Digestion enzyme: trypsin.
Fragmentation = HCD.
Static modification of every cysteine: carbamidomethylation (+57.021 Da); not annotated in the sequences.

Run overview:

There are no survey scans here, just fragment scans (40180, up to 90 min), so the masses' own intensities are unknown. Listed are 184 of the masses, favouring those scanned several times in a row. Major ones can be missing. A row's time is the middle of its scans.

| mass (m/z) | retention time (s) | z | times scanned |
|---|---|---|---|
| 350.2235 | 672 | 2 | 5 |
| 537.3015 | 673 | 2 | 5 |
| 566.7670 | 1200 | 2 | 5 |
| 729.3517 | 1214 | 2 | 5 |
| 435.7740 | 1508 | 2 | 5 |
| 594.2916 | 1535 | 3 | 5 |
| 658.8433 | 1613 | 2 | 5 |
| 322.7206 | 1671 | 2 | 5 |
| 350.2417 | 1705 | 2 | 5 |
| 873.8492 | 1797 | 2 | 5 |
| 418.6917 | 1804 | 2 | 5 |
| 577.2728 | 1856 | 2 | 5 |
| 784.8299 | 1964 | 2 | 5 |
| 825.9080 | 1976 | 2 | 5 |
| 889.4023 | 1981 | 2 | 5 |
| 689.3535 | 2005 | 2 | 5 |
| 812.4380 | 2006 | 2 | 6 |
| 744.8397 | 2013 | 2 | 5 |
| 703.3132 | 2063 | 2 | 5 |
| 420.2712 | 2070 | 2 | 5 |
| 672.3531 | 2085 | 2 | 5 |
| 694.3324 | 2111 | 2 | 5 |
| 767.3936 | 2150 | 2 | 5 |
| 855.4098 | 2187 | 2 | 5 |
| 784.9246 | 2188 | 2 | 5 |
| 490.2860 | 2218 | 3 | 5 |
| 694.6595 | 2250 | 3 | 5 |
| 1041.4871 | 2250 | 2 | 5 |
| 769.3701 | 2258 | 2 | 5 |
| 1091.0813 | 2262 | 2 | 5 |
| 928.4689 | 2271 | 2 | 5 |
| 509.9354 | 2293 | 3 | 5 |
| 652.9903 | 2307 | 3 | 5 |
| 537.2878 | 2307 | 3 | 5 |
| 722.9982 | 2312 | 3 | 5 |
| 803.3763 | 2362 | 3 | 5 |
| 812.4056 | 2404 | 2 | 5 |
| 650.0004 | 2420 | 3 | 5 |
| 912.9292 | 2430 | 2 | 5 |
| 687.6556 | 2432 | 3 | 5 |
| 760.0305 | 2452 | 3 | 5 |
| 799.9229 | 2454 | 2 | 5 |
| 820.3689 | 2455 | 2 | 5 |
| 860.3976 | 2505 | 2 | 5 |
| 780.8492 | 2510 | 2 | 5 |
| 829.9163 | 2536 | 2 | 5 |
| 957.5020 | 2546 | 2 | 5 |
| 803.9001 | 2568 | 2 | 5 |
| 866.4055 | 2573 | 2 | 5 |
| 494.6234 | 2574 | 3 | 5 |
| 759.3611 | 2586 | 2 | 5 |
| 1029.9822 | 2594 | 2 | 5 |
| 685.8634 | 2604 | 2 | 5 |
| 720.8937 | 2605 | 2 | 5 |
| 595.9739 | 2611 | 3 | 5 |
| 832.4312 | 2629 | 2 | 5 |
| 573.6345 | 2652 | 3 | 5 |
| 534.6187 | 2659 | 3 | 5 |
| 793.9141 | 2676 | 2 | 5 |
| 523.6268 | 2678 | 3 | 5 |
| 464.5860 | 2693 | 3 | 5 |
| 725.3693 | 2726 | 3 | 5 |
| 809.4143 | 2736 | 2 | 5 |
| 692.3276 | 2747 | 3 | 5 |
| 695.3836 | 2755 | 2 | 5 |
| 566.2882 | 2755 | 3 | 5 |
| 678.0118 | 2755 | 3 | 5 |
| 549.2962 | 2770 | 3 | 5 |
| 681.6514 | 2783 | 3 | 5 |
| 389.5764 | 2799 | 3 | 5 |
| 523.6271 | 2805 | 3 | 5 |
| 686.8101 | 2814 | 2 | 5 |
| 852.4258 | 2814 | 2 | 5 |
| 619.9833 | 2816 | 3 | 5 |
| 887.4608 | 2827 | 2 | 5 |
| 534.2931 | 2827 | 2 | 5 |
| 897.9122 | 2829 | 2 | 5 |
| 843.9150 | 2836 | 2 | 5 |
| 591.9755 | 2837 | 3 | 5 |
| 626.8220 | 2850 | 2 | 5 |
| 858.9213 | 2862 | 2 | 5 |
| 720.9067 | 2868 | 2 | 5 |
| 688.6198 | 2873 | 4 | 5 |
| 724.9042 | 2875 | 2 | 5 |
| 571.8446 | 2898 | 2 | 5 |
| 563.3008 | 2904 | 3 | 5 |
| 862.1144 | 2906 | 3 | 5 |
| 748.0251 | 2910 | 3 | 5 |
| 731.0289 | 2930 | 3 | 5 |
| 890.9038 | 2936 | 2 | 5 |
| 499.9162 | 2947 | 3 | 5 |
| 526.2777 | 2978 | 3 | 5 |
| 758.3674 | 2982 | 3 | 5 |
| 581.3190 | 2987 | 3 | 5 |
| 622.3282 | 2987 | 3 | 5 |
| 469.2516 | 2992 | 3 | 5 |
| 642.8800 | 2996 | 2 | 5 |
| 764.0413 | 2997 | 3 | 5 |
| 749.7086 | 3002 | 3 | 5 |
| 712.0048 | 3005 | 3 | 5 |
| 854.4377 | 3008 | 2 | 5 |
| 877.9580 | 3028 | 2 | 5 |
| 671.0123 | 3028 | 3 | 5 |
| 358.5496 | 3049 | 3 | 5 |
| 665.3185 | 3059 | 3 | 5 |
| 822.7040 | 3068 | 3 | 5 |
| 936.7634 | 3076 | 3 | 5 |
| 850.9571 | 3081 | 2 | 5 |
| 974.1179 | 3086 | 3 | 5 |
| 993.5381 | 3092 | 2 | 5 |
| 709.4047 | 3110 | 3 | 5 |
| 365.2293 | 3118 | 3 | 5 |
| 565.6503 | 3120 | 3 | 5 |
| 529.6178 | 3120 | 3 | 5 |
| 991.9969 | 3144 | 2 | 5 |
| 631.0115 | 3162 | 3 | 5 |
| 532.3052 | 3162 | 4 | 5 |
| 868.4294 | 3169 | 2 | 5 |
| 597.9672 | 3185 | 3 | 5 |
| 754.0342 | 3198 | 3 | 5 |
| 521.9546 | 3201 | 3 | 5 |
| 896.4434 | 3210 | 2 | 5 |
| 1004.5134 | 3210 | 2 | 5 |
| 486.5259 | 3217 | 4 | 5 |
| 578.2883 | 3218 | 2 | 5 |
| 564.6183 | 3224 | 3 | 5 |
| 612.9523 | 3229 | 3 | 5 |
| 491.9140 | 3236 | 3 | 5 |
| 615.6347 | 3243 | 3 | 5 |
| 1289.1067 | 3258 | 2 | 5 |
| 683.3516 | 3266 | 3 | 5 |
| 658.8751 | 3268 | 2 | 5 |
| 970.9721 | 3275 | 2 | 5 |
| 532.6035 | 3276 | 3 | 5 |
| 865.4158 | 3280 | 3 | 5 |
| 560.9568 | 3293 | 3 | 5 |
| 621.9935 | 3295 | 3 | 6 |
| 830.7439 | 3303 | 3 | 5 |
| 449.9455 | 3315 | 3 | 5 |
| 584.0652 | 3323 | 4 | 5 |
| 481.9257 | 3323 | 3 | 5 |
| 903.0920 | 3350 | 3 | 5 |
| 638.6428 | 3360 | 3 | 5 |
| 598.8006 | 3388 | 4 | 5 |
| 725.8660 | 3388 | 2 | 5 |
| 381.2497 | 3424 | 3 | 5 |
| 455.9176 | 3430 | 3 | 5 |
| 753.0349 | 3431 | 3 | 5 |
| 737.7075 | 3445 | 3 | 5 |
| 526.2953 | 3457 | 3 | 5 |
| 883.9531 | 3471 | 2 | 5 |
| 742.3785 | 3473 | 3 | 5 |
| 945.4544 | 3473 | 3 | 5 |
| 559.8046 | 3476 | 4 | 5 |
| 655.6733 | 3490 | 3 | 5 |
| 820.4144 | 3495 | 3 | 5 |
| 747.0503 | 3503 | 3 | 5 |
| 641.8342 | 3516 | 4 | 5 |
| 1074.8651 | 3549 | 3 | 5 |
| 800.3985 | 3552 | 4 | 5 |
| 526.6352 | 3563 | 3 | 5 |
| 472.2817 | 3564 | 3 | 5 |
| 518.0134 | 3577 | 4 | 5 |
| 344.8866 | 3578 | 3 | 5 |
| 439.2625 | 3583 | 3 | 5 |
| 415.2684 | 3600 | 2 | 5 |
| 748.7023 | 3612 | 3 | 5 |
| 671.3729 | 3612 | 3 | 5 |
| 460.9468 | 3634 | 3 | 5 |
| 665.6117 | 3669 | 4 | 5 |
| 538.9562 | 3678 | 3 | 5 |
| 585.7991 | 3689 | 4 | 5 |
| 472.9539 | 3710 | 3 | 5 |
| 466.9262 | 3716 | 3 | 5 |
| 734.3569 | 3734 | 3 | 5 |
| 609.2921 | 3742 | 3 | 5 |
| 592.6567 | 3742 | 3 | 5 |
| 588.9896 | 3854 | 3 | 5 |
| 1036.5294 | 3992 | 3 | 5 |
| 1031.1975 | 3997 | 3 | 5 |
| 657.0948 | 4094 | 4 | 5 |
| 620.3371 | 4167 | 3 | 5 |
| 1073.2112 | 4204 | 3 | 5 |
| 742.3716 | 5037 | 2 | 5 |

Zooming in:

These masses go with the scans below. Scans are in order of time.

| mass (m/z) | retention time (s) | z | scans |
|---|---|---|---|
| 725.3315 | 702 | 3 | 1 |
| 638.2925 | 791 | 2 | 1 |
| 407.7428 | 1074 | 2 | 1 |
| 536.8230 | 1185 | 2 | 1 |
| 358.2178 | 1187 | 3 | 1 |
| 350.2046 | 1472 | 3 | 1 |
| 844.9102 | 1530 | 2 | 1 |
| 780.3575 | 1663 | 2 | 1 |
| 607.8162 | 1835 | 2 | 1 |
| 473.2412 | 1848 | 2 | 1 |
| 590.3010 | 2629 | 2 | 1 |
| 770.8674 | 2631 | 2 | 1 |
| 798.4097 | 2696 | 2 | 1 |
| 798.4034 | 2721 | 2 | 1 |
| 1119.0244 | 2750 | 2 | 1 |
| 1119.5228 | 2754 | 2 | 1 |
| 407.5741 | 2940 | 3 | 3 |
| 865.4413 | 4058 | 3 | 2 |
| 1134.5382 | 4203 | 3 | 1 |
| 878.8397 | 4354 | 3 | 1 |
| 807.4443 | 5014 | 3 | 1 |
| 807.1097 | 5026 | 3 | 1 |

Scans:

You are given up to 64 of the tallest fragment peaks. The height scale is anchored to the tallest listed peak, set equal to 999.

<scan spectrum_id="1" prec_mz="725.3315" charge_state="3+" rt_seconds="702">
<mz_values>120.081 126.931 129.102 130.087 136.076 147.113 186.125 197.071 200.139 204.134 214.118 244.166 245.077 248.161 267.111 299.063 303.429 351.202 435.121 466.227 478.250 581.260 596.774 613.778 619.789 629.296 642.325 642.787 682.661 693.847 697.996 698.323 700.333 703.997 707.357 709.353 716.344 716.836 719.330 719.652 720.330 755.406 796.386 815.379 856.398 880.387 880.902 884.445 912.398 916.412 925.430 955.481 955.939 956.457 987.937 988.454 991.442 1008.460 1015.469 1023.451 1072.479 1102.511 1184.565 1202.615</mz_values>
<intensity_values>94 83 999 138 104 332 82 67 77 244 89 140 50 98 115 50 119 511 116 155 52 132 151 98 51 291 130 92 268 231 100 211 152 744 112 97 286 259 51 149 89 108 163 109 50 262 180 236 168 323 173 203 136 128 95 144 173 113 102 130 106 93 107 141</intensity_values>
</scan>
Ion assignments: 147.113 (y_1), 204.134 (y_2), 351.202 (y_3), 466.227 (y_4), 581.260 (y_5), 709.353 (y_6), 796.386 (y_7), 925.430 (y_8), 1072.479 (y_9), 987.937 (y_17^2), 1023.451 (y_18^2), 200.139 (b_2), 642.325 (b_6), 755.406 (b_7), 884.445 (b_8), 955.481 (b_9), 478.250 (b_9^2), 1102.511 (b_10), 912.398 (b_16^2), 129.102 (y_1-H2O), 130.087 (y_1-NH3), 186.125 (y_2-H2O), 1008.460 (y_9-CH4SO), 991.442 (y_18-CH4SO^2), 703.997 (precursor-CH4SO^3), 719.330 (precursor-H2O^3), 719.652 (precursor-NH3^3), 120.081 (F immonium)
Peptide: KAAQNELEAM[+15.9949]M[+15.9949]ESKDDFGK
P(correct): 99%

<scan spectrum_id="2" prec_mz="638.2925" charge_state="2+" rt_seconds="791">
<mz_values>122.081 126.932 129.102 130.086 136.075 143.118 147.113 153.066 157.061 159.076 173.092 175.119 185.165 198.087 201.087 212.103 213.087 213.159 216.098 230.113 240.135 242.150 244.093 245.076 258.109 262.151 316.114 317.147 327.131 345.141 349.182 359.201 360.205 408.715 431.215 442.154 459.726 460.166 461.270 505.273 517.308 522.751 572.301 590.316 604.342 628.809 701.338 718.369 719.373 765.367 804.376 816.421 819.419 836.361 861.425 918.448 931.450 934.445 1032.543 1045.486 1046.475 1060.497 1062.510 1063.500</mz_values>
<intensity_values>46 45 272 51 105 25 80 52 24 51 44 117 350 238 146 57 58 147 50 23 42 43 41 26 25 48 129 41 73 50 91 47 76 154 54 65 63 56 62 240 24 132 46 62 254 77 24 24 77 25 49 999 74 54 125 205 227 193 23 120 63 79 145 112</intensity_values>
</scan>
Ion assignments: 175.119 (y_1), 262.151 (y_2), 349.182 (y_3), 505.273 (y_5), 604.342 (y_6), 719.373 (y_7), 816.421 (y_8), 408.715 (y_8^2), 931.450 (y_9), 1060.497 (y_10), 216.098 (b_3), 345.141 (b_4), 460.166 (b_5), 198.087 (b_3-H2O), 327.131 (b_4-H2O), 442.154 (b_5-H2O), 317.147 (a_4), 159.076 (internal SA), 173.092 (internal AE-CO), 201.087 (internal AE), 213.087 (internal DP), 245.076 (internal ED), 316.114 (internal AED)
Peptide: GSAEDPDVGVSSR
P(correct): 99%

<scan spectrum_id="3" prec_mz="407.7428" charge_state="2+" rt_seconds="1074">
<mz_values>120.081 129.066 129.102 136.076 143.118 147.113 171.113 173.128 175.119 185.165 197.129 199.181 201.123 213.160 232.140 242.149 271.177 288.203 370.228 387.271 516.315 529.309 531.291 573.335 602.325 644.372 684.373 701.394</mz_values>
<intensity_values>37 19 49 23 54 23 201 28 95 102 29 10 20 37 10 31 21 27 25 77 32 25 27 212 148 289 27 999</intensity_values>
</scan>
Ion assignments: 175.119 (y_1), 288.203 (y_2), 387.271 (y_3), 516.315 (y_4), 573.335 (y_5), 644.372 (y_6), 701.394 (y_7), 171.113 (b_2), 242.149 (b_3), 271.177 (y_2-NH3), 684.373 (y_7-NH3), 143.118 (a_2), 129.066 (internal GA), 185.165 (internal VI-CO), 213.160 (internal VI)
Peptide: IGAGEVIR
P(correct): 99%

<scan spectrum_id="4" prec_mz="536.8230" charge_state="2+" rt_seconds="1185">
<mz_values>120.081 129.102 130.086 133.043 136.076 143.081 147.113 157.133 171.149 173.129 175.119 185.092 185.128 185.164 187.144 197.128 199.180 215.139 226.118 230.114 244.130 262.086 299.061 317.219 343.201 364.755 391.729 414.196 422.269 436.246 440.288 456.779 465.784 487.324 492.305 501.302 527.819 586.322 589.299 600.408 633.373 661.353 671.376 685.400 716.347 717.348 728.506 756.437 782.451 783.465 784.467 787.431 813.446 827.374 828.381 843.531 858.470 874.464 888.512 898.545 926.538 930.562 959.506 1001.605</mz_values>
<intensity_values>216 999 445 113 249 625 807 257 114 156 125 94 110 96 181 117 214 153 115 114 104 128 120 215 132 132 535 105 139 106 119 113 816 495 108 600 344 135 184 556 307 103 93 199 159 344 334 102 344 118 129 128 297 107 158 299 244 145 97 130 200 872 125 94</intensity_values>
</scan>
Ion assignments: 147.113 (y_1), 317.219 (y_3), 487.324 (y_5), 600.408 (y_6), 728.506 (y_7), 364.755 (y_7^2), 843.531 (y_8), 422.269 (y_8^2), 930.562 (y_9), 465.784 (y_9^2), 1001.605 (y_10), 501.302 (y_10^2), 143.081 (b_2), 230.114 (b_3), 586.322 (b_6), 813.446 (b_9), 926.538 (b_10), 129.102 (y_1-H2O), 130.086 (y_1-NH3), 456.779 (y_9-H2O^2), 527.819 (precursor-H2O^2), 244.130 (internal DK)
Peptide: AASDKLGLGIK
P(correct): 99%

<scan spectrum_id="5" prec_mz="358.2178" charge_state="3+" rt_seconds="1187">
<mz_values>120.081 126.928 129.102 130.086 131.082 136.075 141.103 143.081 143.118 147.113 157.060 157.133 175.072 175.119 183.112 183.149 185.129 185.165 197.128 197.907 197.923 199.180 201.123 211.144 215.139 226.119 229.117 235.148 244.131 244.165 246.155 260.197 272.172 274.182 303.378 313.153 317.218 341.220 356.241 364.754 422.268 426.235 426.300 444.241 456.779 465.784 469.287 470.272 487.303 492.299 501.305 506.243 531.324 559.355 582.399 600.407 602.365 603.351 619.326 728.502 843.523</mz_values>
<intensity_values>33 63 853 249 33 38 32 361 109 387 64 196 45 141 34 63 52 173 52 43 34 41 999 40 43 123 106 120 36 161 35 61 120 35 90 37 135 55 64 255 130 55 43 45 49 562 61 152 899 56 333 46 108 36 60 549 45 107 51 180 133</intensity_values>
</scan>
Same neutral mass as scan 4, in a different charge state and at about the same time. Recurring here: that scan's y_3, y_6, y_7, y_7^2, y_8, y_8^2, y_9^2 and y_10^2.
Ion assignments: 147.113 (y_1), 260.197 (y_2), 317.218 (y_3), 244.165 (y_5^2), 600.407 (y_6), 728.502 (y_7), 364.754 (y_7^2), 843.523 (y_8), 422.268 (y_8^2), 465.784 (y_9^2), 501.305 (y_10^2), 143.081 (b_2), 129.102 (y_1-H2O), 130.086 (y_1-NH3), 356.241 (y_7-NH3^2), 456.779 (y_9-H2O^2), 492.299 (y_10-H2O^2), 341.220 (internal LGLG)
Peptide: AASDKLGLGIK
P(correct): 99%

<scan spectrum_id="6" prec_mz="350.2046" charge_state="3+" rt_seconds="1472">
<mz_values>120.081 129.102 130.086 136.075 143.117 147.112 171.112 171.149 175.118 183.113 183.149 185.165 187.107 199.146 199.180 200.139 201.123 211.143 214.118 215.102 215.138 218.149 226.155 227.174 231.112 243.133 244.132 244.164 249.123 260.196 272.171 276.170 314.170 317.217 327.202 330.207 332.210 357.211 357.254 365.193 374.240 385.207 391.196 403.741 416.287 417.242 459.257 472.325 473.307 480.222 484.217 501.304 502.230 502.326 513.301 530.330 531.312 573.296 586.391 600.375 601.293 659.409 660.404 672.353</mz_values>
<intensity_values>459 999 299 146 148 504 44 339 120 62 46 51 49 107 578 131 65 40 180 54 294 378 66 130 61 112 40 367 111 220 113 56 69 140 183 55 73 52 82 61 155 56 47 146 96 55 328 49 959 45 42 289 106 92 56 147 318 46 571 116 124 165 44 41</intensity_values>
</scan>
Ion assignments: 147.112 (y_1), 218.149 (y_2), 317.217 (y_3), 416.287 (y_4), 531.312 (y_5), 659.409 (y_6), 330.207 (y_6^2), 403.741 (y_7^2), 243.133 (b_2), 129.102 (y_1-H2O), 130.086 (y_1-NH3), 200.139 (y_2-H2O), 201.123 (y_2-NH3), 513.301 (y_5-H2O), 459.257 (y_8-H2O^2), 215.138 (a_2), 314.170 (internal DVV), 385.207 (internal DVVA), 391.196 (internal FKD), 120.081 (F immonium)
Peptide: LEFKDVVAK
P(correct): 99%

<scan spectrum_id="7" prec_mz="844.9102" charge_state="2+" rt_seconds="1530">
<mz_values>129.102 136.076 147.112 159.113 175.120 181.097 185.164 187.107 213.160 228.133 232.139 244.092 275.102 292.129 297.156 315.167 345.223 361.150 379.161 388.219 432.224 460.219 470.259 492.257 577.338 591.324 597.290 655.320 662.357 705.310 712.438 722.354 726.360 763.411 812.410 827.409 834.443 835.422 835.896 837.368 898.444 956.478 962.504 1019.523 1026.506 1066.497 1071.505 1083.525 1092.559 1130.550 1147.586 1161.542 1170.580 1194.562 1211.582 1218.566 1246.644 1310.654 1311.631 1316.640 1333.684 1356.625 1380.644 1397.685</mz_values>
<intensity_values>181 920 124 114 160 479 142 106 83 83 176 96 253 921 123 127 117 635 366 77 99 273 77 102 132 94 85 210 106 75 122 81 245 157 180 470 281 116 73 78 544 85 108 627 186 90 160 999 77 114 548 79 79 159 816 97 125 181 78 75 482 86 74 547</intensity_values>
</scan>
Ion assignments: 175.120 (y_1), 232.139 (y_2), 345.223 (y_3), 492.257 (y_4), 655.320 (y_5), 726.360 (y_6), 827.409 (y_7), 898.444 (y_8), 1026.506 (y_9), 1083.525 (y_10), 1211.582 (y_11), 1310.654 (y_12), 1397.685 (y_13), 292.129 (b_2), 379.161 (b_3), 591.324 (y_5-CH4SO), 763.411 (y_7-CH4SO), 834.443 (y_8-CH4SO), 962.504 (y_9-CH4SO), 1019.523 (y_10-CH4SO), 1066.497 (y_10-NH3), 1147.586 (y_11-CH4SO), 1194.562 (y_11-NH3), 597.290 (y_11-H2O^2), 1333.684 (y_13-CH4SO), 1380.644 (y_13-NH3), 275.102 (b_2-NH3), 361.150 (b_3-H2O), 460.219 (b_4-H2O), 835.896 (precursor-H2O^2), 159.113 (internal SV-CO), 187.107 (internal SV), 228.133 (internal VQ), 297.156 (internal QSV-H2O), 315.167 (internal QSV), 136.076 (Y immonium)
Peptide: YQSVQGQATAYM[+15.9949]LGR
P(correct): 99%

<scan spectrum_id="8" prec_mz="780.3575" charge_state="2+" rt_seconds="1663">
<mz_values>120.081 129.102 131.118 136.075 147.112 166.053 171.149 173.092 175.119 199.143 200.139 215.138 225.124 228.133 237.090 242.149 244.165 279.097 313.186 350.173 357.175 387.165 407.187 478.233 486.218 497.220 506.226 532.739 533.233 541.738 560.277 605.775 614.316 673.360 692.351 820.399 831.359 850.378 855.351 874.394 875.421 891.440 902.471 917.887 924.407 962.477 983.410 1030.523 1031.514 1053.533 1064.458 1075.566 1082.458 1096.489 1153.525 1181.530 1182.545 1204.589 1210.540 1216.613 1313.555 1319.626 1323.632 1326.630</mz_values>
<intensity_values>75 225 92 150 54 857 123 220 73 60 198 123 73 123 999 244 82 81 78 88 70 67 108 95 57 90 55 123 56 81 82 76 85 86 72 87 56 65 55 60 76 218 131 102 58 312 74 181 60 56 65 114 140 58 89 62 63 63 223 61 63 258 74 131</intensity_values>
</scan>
Ion assignments: 237.090 (y_2), 350.173 (y_3), 478.233 (y_5), 228.133 (b_2), 614.316 (b_5), 924.407 (b_7), 506.226 (b_8^2), 541.738 (b_9^2), 1153.525 (b_10), 1210.540 (b_11), 605.775 (b_11^2), 1323.632 (b_12), 497.220 (b_8-H2O^2), 1064.458 (b_9-H2O), 532.739 (b_9-H2O^2), 533.233 (b_9-NH3^2), 200.139 (a_2), 1182.545 (a_11), 242.149 (internal AGL), 313.186 (internal AAGL), 136.075 (Y immonium)
Peptide: NIKEEYM[+15.9949]SAAGLSM
P(correct): 99%

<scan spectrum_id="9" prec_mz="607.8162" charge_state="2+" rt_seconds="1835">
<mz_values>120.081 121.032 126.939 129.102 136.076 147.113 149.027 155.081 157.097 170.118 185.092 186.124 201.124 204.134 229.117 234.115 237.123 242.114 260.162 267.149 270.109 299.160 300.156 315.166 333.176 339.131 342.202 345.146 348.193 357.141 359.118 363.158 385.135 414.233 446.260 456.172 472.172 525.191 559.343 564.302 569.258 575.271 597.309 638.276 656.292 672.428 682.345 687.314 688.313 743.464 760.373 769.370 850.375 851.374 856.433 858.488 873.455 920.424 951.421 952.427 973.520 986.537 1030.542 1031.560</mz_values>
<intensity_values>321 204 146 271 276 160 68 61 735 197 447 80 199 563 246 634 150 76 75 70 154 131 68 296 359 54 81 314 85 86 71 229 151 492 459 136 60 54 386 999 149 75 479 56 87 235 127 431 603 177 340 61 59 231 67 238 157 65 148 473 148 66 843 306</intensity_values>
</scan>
Ion assignments: 147.113 (y_1), 204.134 (y_2), 333.176 (y_3), 446.260 (y_4), 559.343 (y_5), 672.428 (y_6), 743.464 (y_7), 858.488 (y_8), 973.520 (y_9), 1030.542 (y_10), 564.302 (y_11^2), 185.092 (b_2), 242.114 (b_3), 357.141 (b_4), 472.172 (b_5), 656.292 (b_7), 769.370 (b_8), 129.102 (y_1-H2O), 186.124 (y_2-H2O), 315.166 (y_3-H2O), 339.131 (b_4-H2O), 525.191 (b_6-H2O), 638.276 (b_7-H2O), 157.097 (a_2), 155.081 (internal PG), 270.109 (internal PGD), 300.156 (internal DAI), 359.118 (internal GDDA), 385.135 (internal PGDD), 456.172 (internal PGDDA), 569.258 (internal PGDDAI)
Peptide: SPGDDAIIIEGK
P(correct): 99%

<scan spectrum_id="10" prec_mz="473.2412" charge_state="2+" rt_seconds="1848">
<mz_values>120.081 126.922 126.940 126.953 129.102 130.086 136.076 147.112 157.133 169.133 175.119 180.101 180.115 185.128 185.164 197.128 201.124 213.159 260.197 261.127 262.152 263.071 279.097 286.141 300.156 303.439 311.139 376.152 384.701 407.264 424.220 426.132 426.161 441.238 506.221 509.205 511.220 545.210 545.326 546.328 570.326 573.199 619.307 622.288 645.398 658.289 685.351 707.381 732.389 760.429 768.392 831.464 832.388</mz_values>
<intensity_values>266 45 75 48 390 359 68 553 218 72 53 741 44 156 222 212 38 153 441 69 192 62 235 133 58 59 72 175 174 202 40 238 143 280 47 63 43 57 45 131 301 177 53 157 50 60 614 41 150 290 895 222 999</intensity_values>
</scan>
Ion assignments: 147.112 (y_1), 260.197 (y_2), 407.264 (y_3), 570.326 (y_4), 685.351 (y_5), 832.388 (y_6), 261.127 (b_2), 376.152 (b_3), 129.102 (y_1-H2O), 130.086 (y_1-NH3), 768.392 (y_6-CH4SO), 197.128 (b_2-CH4SO), 622.288 (b_5-CH4SO), 441.238 (precursor-CH4SO^2), 424.220 (internal YFI), 426.132 (internal M[+15.9949]DY), 426.161 (internal DYF), 573.199 (internal M[+15.9949]DYF), 120.081 (F immonium), 136.076 (Y immonium)
Peptide: IM[+15.9949]DYFIK
P(correct): 99%

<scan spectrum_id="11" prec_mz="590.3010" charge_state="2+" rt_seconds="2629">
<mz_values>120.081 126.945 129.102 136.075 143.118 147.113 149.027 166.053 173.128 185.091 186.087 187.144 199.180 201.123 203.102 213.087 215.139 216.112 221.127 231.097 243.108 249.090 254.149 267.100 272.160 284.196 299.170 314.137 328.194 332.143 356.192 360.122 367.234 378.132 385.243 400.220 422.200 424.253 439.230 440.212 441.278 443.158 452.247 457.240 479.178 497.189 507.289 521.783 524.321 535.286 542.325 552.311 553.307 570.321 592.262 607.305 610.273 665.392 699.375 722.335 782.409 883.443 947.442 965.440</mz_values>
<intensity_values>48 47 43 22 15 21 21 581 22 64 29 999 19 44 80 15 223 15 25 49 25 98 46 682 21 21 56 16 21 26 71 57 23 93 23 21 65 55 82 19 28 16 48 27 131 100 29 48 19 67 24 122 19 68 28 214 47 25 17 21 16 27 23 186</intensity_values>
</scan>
Ion assignments: 166.053 (y_1), 267.100 (y_2), 497.189 (y_4), 610.273 (y_5), 215.139 (b_2), 272.160 (b_3), 400.220 (b_4), 457.240 (b_5), 570.321 (b_6), 203.102 (y_2-CH4SO), 249.090 (y_2-H2O), 332.143 (y_3-CH4SO), 378.132 (y_3-H2O), 479.178 (y_4-H2O), 592.262 (y_5-H2O), 947.442 (y_9-H2O), 254.149 (b_3-H2O), 439.230 (b_5-H2O), 440.212 (b_5-NH3), 552.311 (b_6-H2O), 665.392 (b_7-H2O), 187.144 (a_2), 542.325 (a_6), 186.087 (internal GQ), 213.087 (internal TE-H2O), 231.097 (internal TE), 243.108 (internal GQG), 284.196 (internal GLI), 299.170 (internal IGQ), 356.192 (internal IGQG), 385.243 (internal GLIT)
Peptide: TIGQGLITETM[+15.9949]
P(correct): 99%

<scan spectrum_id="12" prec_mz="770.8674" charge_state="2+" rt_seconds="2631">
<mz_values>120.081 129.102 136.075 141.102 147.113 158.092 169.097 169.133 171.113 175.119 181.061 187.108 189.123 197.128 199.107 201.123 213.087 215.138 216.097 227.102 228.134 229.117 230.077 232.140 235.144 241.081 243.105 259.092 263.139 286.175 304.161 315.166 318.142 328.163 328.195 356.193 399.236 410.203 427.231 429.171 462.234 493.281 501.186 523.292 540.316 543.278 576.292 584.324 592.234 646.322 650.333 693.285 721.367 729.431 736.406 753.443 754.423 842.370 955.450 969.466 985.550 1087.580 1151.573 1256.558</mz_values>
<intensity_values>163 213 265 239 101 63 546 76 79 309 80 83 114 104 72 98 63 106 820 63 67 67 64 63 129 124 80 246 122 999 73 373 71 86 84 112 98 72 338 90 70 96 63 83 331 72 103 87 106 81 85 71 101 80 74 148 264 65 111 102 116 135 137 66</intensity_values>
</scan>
Ion assignments: 189.123 (y_2), 286.175 (y_3), 216.097 (b_2), 315.166 (b_3), 462.234 (b_4), 171.113 (y_2-H2O), 646.322 (b_6-H2O), 429.171 (internal ADNQ), 120.081 (F immonium), 136.075 (Y immonium)
Peptide: SQVFTTYADNQPAV
P(correct): 75%
Could also be: other (25%)

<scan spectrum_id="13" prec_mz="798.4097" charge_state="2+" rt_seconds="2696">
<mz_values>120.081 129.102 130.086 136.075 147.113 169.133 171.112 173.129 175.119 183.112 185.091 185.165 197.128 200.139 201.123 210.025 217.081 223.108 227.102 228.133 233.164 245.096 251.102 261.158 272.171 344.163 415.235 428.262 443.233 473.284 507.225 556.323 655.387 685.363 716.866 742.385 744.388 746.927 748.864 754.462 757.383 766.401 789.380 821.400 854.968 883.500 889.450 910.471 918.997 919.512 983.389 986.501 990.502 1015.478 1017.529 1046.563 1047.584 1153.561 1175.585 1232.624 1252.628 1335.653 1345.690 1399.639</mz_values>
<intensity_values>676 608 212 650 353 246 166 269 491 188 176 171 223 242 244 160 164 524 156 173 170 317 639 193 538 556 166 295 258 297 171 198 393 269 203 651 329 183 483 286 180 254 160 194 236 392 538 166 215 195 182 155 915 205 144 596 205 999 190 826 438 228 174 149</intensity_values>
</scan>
Ion assignments: 175.119 (y_1), 272.171 (y_2), 428.262 (y_4), 556.323 (y_5), 655.387 (y_6), 754.462 (y_7), 883.500 (y_8), 1046.563 (y_9), 1232.624 (y_11), 251.102 (b_2), 223.108 (a_2), 136.075 (Y immonium)
Peptide: SYIGEYEVVQGVPR
P(correct): 99%

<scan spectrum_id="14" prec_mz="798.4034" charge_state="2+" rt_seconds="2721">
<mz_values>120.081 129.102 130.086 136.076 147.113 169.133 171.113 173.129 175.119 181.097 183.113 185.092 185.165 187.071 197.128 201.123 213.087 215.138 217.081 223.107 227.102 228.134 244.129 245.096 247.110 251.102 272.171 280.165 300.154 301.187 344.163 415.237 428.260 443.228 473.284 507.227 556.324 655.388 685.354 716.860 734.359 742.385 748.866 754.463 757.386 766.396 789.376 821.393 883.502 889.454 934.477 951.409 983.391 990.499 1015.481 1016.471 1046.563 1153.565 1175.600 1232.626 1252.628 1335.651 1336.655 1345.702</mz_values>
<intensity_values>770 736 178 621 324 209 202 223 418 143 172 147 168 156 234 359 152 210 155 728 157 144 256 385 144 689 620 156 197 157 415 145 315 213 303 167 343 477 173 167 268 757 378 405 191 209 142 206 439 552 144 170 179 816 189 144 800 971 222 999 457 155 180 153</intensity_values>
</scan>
Same precursor as scan 13 and at about the same time. The peaks in common include that scan's y_2, y_4, y_5, y_6, y_7, y_8, y_9 and y_11.
Ion assignments: 175.119 (y_1), 272.171 (y_2), 428.260 (y_4), 556.324 (y_5), 655.388 (y_6), 754.463 (y_7), 883.502 (y_8), 1046.563 (y_9), 1175.600 (y_10), 1232.626 (y_11), 1345.702 (y_12), 251.102 (b_2), 223.107 (a_2), 300.154 (internal IGE), 136.076 (Y immonium)
Peptide: SYIGEYEVVQGVPR
P(correct): 99%
Probable second peptide in the scan: VPM[+15.9949]VYTFGPDVAQR, 2+, precursor 798.40. Ions: 197.128 (b_2), 344.163 (b_3), 473.284 (y_4), 742.385 (y_7), 889.454 (y_8), 990.499 (y_9), 1153.565 (y_10), 1252.628 (y_11)

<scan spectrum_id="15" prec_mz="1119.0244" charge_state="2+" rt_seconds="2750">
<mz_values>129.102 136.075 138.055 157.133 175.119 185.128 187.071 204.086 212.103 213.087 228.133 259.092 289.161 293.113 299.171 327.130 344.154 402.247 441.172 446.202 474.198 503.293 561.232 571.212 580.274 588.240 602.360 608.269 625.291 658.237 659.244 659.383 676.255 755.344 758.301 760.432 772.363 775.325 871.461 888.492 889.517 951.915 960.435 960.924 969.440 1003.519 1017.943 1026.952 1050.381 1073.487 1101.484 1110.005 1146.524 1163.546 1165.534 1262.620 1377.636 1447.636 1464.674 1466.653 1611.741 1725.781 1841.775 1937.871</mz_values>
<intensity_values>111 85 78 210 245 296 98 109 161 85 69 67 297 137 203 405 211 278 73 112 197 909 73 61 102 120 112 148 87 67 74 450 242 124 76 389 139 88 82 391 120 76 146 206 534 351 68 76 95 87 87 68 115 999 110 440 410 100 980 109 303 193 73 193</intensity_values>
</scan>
Ion assignments: 175.119 (y_1), 289.161 (y_2), 402.247 (y_3), 503.293 (y_4), 602.360 (y_5), 659.383 (y_6), 760.432 (y_7), 888.492 (y_8), 1003.519 (y_9), 1163.546 (y_10), 1262.620 (y_11), 1377.636 (y_12), 1464.674 (y_13), 1611.741 (y_14), 1725.781 (y_15), 1937.871 (y_17), 969.440 (y_17^2), 185.128 (b_2), 299.171 (b_3), 625.291 (b_6), 772.363 (b_7), 1073.487 (b_10), 871.461 (y_8-NH3), 1146.524 (y_10-NH3), 1447.636 (y_13-NH3), 960.435 (y_17-H2O^2), 960.924 (y_17-NH3^2), 1017.943 (y_18-NH3^2), 608.269 (b_6-NH3), 755.344 (b_7-NH3), 157.133 (a_2), 1110.005 (precursor-NH3^2), 212.103 (internal NP), 213.087 (internal PD), 228.133 (internal LN), 327.130 (internal NPD), 441.172 (internal NPDN), 474.198 (internal PDNF), 561.232 (internal PDNFS), 676.255 (internal PDNFSD)
Peptide: ALNPDNFSDVCDQTGVTLNR selected as M+1
P(correct): 99%

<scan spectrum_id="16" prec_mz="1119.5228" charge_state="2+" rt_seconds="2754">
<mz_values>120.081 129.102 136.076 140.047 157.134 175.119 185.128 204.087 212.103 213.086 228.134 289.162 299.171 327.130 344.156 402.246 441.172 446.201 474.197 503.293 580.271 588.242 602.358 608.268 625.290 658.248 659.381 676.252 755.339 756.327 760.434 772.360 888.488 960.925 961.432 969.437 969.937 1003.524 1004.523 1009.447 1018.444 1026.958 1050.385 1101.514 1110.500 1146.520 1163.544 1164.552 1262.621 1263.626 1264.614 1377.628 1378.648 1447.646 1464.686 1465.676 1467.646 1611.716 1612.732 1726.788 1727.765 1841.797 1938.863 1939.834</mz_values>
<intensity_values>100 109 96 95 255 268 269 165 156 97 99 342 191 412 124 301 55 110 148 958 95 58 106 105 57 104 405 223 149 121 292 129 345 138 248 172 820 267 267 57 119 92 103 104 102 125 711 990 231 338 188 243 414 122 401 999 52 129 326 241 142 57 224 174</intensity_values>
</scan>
Ion assignments: 175.119 (y_1), 289.162 (y_2), 402.246 (y_3), 503.293 (y_4), 602.358 (y_5), 659.381 (y_6), 760.434 (y_7), 888.488 (y_8), 1003.524 (y_9), 1163.544 (y_10), 1262.621 (y_11), 1377.628 (y_12), 1464.686 (y_13), 969.437 (y_17^2), 185.128 (b_2), 299.171 (b_3), 625.290 (b_6), 772.360 (b_7), 1146.520 (y_10-NH3), 1447.646 (y_13-NH3), 960.925 (y_17-NH3^2), 608.268 (b_6-NH3), 755.339 (b_7-NH3), 157.134 (a_2), 212.103 (internal NP), 213.086 (internal PD), 228.134 (internal LN), 327.130 (internal NPD), 441.172 (internal NPDN), 474.197 (internal PDNF), 676.252 (internal PDNFSD), 120.081 (F immonium), 961.432 (y_17-NH3^2 13C), 969.937 (y_17^2 13C), 1004.523 (y_9 13C), 1164.552 (y_10 13C), 1263.626 (y_11 13C)
Peptide: ALNPDNFSDVCDQTGVTLNR selected as M+2
P(correct): 98%

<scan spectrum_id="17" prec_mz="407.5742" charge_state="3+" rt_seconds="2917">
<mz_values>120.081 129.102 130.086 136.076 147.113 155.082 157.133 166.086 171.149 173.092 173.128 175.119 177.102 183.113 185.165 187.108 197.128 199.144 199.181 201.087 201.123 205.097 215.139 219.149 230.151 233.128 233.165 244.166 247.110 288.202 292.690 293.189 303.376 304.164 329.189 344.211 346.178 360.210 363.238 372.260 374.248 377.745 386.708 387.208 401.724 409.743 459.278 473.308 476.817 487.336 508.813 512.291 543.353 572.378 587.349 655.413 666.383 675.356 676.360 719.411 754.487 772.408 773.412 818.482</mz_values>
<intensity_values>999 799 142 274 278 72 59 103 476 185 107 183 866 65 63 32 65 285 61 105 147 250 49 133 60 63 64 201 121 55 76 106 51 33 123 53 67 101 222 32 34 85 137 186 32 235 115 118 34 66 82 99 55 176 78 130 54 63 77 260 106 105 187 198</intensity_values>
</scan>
Ion assignments: 147.113 (y_1), 244.166 (y_2), 372.260 (y_3), 473.308 (y_4), 572.378 (y_5), 719.411 (y_6), 360.210 (y_6^2), 818.482 (y_7), 409.743 (y_7^2), 459.278 (y_8^2), 508.813 (y_9^2), 205.097 (b_2), 304.164 (b_3), 129.102 (y_1-H2O), 130.086 (y_1-NH3), 655.413 (y_6-CH4SO), 754.487 (y_7-CH4SO), 377.745 (y_7-CH4SO^2), 177.102 (a_2), 171.149 (internal VV-CO), 173.128 (internal VT-CO), 183.113 (internal VT-H2O), 199.144 (internal VV), 201.123 (internal VT), 230.151 (internal TK), 247.110 (internal VM[+15.9949]), 346.178 (internal VVM[+15.9949]), 120.081 (F immonium)
Peptide: GFVVVM[+15.9949]VTKPK
P(correct): 99%

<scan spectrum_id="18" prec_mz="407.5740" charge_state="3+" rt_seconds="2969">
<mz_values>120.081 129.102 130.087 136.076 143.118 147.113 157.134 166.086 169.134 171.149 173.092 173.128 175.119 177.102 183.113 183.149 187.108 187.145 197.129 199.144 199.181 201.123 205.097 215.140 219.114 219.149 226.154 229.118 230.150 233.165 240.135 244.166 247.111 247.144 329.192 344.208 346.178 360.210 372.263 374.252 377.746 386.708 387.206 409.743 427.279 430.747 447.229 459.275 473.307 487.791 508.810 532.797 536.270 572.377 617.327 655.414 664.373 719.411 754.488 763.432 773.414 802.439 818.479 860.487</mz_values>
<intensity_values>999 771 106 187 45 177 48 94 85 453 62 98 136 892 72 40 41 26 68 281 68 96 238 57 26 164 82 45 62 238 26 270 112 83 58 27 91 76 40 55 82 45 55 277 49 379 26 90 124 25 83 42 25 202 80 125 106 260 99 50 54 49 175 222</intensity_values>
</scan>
Same precursor as scan 17. Shared peaks include scan 17's y_4, y_5, y_6, y_6^2, y_7, y_7^2, y_8^2 and y_9^2.
Ion assignments: 147.113 (y_1), 244.166 (y_2), 372.263 (y_3), 473.307 (y_4), 572.377 (y_5), 719.411 (y_6), 360.210 (y_6^2), 818.479 (y_7), 409.743 (y_7^2), 459.275 (y_8^2), 508.810 (y_9^2), 205.097 (b_2), 129.102 (y_1-H2O), 130.087 (y_1-NH3), 226.154 (y_2-H2O), 655.414 (y_6-CH4SO), 377.746 (y_7-CH4SO^2), 427.279 (y_8-CH4SO^2), 177.102 (a_2), 171.149 (internal VV-CO), 173.128 (internal VT-CO), 183.113 (internal VT-H2O), 199.144 (internal VV), 201.123 (internal VT), 219.114 (internal VM[+15.9949]-CO), 219.149 (internal FV-CO), 230.150 (internal TK), 247.111 (internal VM[+15.9949]), 247.144 (internal FV), 346.178 (internal VVM[+15.9949]), 447.229 (internal VM[+15.9949]VT), 120.081 (F immonium)
Peptide: GFVVVM[+15.9949]VTKPK
P(correct): 99%

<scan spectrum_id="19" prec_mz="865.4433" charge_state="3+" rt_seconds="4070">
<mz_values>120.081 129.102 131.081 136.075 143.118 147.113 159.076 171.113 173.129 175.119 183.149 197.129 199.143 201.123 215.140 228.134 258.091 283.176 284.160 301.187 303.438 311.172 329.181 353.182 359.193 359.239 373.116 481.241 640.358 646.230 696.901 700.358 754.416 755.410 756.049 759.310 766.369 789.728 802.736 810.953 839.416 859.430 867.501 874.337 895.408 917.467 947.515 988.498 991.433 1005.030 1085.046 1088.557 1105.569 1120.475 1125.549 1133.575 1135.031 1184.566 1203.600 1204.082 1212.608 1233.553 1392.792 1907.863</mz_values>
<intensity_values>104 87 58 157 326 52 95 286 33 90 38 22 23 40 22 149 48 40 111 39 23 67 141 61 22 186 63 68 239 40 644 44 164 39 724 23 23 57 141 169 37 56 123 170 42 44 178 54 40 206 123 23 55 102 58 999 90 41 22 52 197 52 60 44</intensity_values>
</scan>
Ion assignments: 175.119 (y_1), 359.239 (y_3), 700.358 (y_6), 640.358 (y_11^2), 1392.792 (y_12), 696.901 (y_12^2), 754.416 (y_13^2), 810.953 (y_14^2), 867.501 (y_15^2), 947.515 (y_16^2), 1005.030 (y_17^2), 1085.046 (y_18^2), 1133.575 (y_19^2), 789.728 (y_20^3), 1212.608 (y_21^2), 171.113 (b_2), 228.134 (b_3), 329.181 (b_4), 1203.600 (y_21-H2O^2), 1204.082 (y_21-NH3^2), 311.172 (b_4-H2O), 143.118 (a_2), 301.187 (a_4), 859.430 (precursor-H2O^3), 131.081 (internal GT-CO), 159.076 (internal GT), 197.129 (internal VP), 258.091 (internal PC), 373.116 (internal PCD), 646.230 (internal PCDCL)
Peptide: AVGTPCDCLLDIPNLRVPEDLAR
P(correct): 99%

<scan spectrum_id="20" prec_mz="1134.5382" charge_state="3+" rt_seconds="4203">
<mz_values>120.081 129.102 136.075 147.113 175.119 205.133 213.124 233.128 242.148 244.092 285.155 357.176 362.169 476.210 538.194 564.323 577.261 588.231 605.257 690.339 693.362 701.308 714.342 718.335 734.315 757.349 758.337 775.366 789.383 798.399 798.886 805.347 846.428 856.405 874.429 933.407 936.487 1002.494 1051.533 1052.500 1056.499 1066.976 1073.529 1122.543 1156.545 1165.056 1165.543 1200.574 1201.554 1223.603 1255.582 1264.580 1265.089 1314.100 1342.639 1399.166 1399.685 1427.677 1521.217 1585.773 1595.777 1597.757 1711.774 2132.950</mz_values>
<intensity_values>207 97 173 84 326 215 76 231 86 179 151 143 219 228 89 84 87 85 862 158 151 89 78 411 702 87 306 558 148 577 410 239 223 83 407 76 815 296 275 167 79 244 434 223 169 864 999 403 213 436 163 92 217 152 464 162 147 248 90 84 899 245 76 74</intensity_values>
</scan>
Ion assignments: 175.119 (y_1), 564.323 (y_4), 693.362 (y_5), 936.487 (y_8), 1051.533 (y_9), 1122.543 (y_10), 1223.603 (y_11), 1427.677 (y_13), 714.342 (y_13^2), 1595.777 (y_15), 798.399 (y_15^2), 1200.574 (b_11), 789.383 (y_15-H2O^2), 244.092 (internal ADG), 285.155 (internal GVQ), 357.176 (internal NEL), 120.081 (F immonium)
Peptide: AFENELGVQDPVGFWDPAGFTADGSVENFKR selected as M+2
P(correct): 85%
Could also be: other (15%)

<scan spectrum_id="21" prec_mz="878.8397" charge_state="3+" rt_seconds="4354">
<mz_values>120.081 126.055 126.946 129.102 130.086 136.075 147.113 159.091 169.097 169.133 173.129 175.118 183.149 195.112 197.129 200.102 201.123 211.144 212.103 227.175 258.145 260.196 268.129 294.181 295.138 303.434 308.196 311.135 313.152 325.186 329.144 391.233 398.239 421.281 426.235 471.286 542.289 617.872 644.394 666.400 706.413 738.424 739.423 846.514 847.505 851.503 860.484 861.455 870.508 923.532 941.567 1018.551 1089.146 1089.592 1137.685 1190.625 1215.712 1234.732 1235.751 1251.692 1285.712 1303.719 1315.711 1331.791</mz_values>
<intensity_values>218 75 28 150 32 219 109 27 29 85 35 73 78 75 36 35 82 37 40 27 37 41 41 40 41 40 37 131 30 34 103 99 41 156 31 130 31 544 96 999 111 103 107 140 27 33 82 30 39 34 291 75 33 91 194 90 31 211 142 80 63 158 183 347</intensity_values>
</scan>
Ion assignments: 147.113 (y_1), 260.196 (y_2), 644.394 (y_6), 941.567 (y_9), 471.286 (y_9^2), 1137.685 (y_11), 1234.732 (y_12), 617.872 (y_12^2), 1331.791 (y_13), 666.400 (y_13^2), 1089.146 (y_22^2), 1190.625 (b_13), 1303.719 (b_14), 129.102 (y_1-H2O), 130.086 (y_1-NH3), 870.508 (y_18-NH3^2), 860.484 (b_9-H2O), 1285.712 (b_14-H2O), 169.097 (internal PA), 169.133 (internal PV-CO), 173.129 (internal SL-CO), 183.149 (internal PI-CO), 195.112 (internal PP), 197.129 (internal PV), 201.123 (internal SL), 211.144 (internal PI), 227.175 (internal II), 258.145 (internal SGL), 294.181 (internal PPV), 308.196 (internal PPI), 313.152 (internal PASG), 391.233 (internal PPPV), 421.281 (internal PPII), 426.235 (internal PASGL)
Peptide: ATPTSPPIIPASGLPPPVPSLPSTVLK
P(correct): 90%

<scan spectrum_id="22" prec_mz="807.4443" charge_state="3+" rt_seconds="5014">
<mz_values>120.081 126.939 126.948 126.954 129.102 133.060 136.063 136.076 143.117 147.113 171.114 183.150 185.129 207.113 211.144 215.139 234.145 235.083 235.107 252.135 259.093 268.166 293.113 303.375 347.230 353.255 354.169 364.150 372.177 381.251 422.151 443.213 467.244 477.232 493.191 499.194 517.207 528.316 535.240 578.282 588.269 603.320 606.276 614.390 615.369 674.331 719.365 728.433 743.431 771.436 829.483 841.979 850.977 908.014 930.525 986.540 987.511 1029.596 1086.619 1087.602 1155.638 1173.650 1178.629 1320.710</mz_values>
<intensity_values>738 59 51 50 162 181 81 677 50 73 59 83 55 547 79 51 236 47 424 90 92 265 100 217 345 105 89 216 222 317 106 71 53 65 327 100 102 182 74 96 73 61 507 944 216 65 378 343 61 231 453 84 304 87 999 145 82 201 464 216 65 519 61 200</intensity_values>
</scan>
Ion assignments: 147.113 (y_1), 234.145 (y_2), 347.230 (y_3), 614.390 (y_6), 728.433 (y_7), 829.483 (y_8), 930.525 (y_9), 1029.596 (y_10), 1086.619 (y_11), 1173.650 (y_12), 1320.710 (y_13), 850.977 (y_17^2), 235.107 (b_2), 364.150 (b_3), 493.191 (b_4), 606.276 (b_5), 719.365 (b_6), 129.102 (y_1-H2O), 1155.638 (y_12-H2O), 841.979 (y_17-H2O^2), 588.269 (b_5-H2O), 207.113 (a_2), 578.282 (a_5), 143.117 (internal LG-CO), 171.114 (internal LG), 183.150 (internal LP-CO), 211.144 (internal LP), 259.093 (internal EE), 268.166 (internal PLG), 293.113 (internal YE), 372.177 (internal EEL), 381.251 (internal LPLG), 528.316 (internal PLGLF), 535.240 (internal YEEL), 120.081 (F immonium), 136.076 (Y immonium)
Peptide: AYEELLPLGLFSGVTTNPGILSK selected as M+1
P(correct): 99%

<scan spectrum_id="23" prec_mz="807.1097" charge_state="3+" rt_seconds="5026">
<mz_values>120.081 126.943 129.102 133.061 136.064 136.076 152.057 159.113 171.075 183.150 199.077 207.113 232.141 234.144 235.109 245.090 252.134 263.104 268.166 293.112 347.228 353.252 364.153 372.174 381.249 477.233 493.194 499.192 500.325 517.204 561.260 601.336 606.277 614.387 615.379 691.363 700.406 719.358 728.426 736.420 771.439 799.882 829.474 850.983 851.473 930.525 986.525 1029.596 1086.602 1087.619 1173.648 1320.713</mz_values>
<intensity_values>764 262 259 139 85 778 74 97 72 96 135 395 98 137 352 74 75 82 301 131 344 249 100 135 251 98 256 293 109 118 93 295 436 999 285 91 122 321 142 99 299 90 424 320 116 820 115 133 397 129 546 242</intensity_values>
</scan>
Ion assignments: 234.144 (y_2), 347.228 (y_3), 614.387 (y_6), 728.426 (y_7), 829.474 (y_8), 930.525 (y_9), 1029.596 (y_10), 1086.602 (y_11), 1173.648 (y_12), 1320.713 (y_13), 850.983 (y_17^2), 235.109 (b_2), 364.153 (b_3), 493.194 (b_4), 606.277 (b_5), 719.358 (b_6), 986.525 (b_9), 129.102 (y_1-H2O), 207.113 (a_2), 691.363 (a_6), 268.166 (internal PLG), 293.112 (internal YE), 372.174 (internal EEL), 381.249 (internal LPLG), 120.081 (F immonium), 136.076 (Y immonium)
Peptide: AYEELLPLGLFSGVTTNPGILSK
P(correct): 99%

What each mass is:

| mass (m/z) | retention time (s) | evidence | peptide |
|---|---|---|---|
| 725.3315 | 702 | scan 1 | KAAQNELEAM[+15.9949]M[+15.9949]ESKDDFGK |
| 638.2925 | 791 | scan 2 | GSAEDPDVGVSSR |
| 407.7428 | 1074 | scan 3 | IGAGEVIR |
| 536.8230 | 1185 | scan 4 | AASDKLGLGIK |
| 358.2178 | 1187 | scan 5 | AASDKLGLGIK |
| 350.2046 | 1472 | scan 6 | LEFKDVVAK |
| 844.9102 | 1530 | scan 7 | YQSVQGQATAYM[+15.9949]LGR |
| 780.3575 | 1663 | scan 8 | NIKEEYM[+15.9949]SAAGLSM |
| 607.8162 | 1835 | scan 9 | SPGDDAIIIEGK |
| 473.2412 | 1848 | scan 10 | IM[+15.9949]DYFIK |
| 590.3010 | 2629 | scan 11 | TIGQGLITETM[+15.9949] |
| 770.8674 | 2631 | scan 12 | SQVFTTYADNQPAV (uncertain) |
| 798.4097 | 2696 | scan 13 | SYIGEYEVVQGVPR |
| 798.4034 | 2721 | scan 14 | SYIGEYEVVQGVPR |
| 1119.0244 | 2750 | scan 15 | ALNPDNFSDVCDQTGVTLNR selected as M+1 |
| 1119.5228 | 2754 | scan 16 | ALNPDNFSDVCDQTGVTLNR selected as M+2 |
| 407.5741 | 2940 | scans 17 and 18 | GFVVVM[+15.9949]VTKPK |
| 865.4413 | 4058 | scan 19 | AVGTPCDCLLDIPNLRVPEDLAR |
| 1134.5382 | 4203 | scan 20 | AFENELGVQDPVGFWDPAGFTADGSVENFKR selected as M+2 |
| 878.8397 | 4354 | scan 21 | ATPTSPPIIPASGLPPPVPSLPSTVLK |
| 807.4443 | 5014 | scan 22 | AYEELLPLGLFSGVTTNPGILSK selected as M+1 |
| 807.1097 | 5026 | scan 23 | AYEELLPLGLFSGVTTNPGILSK |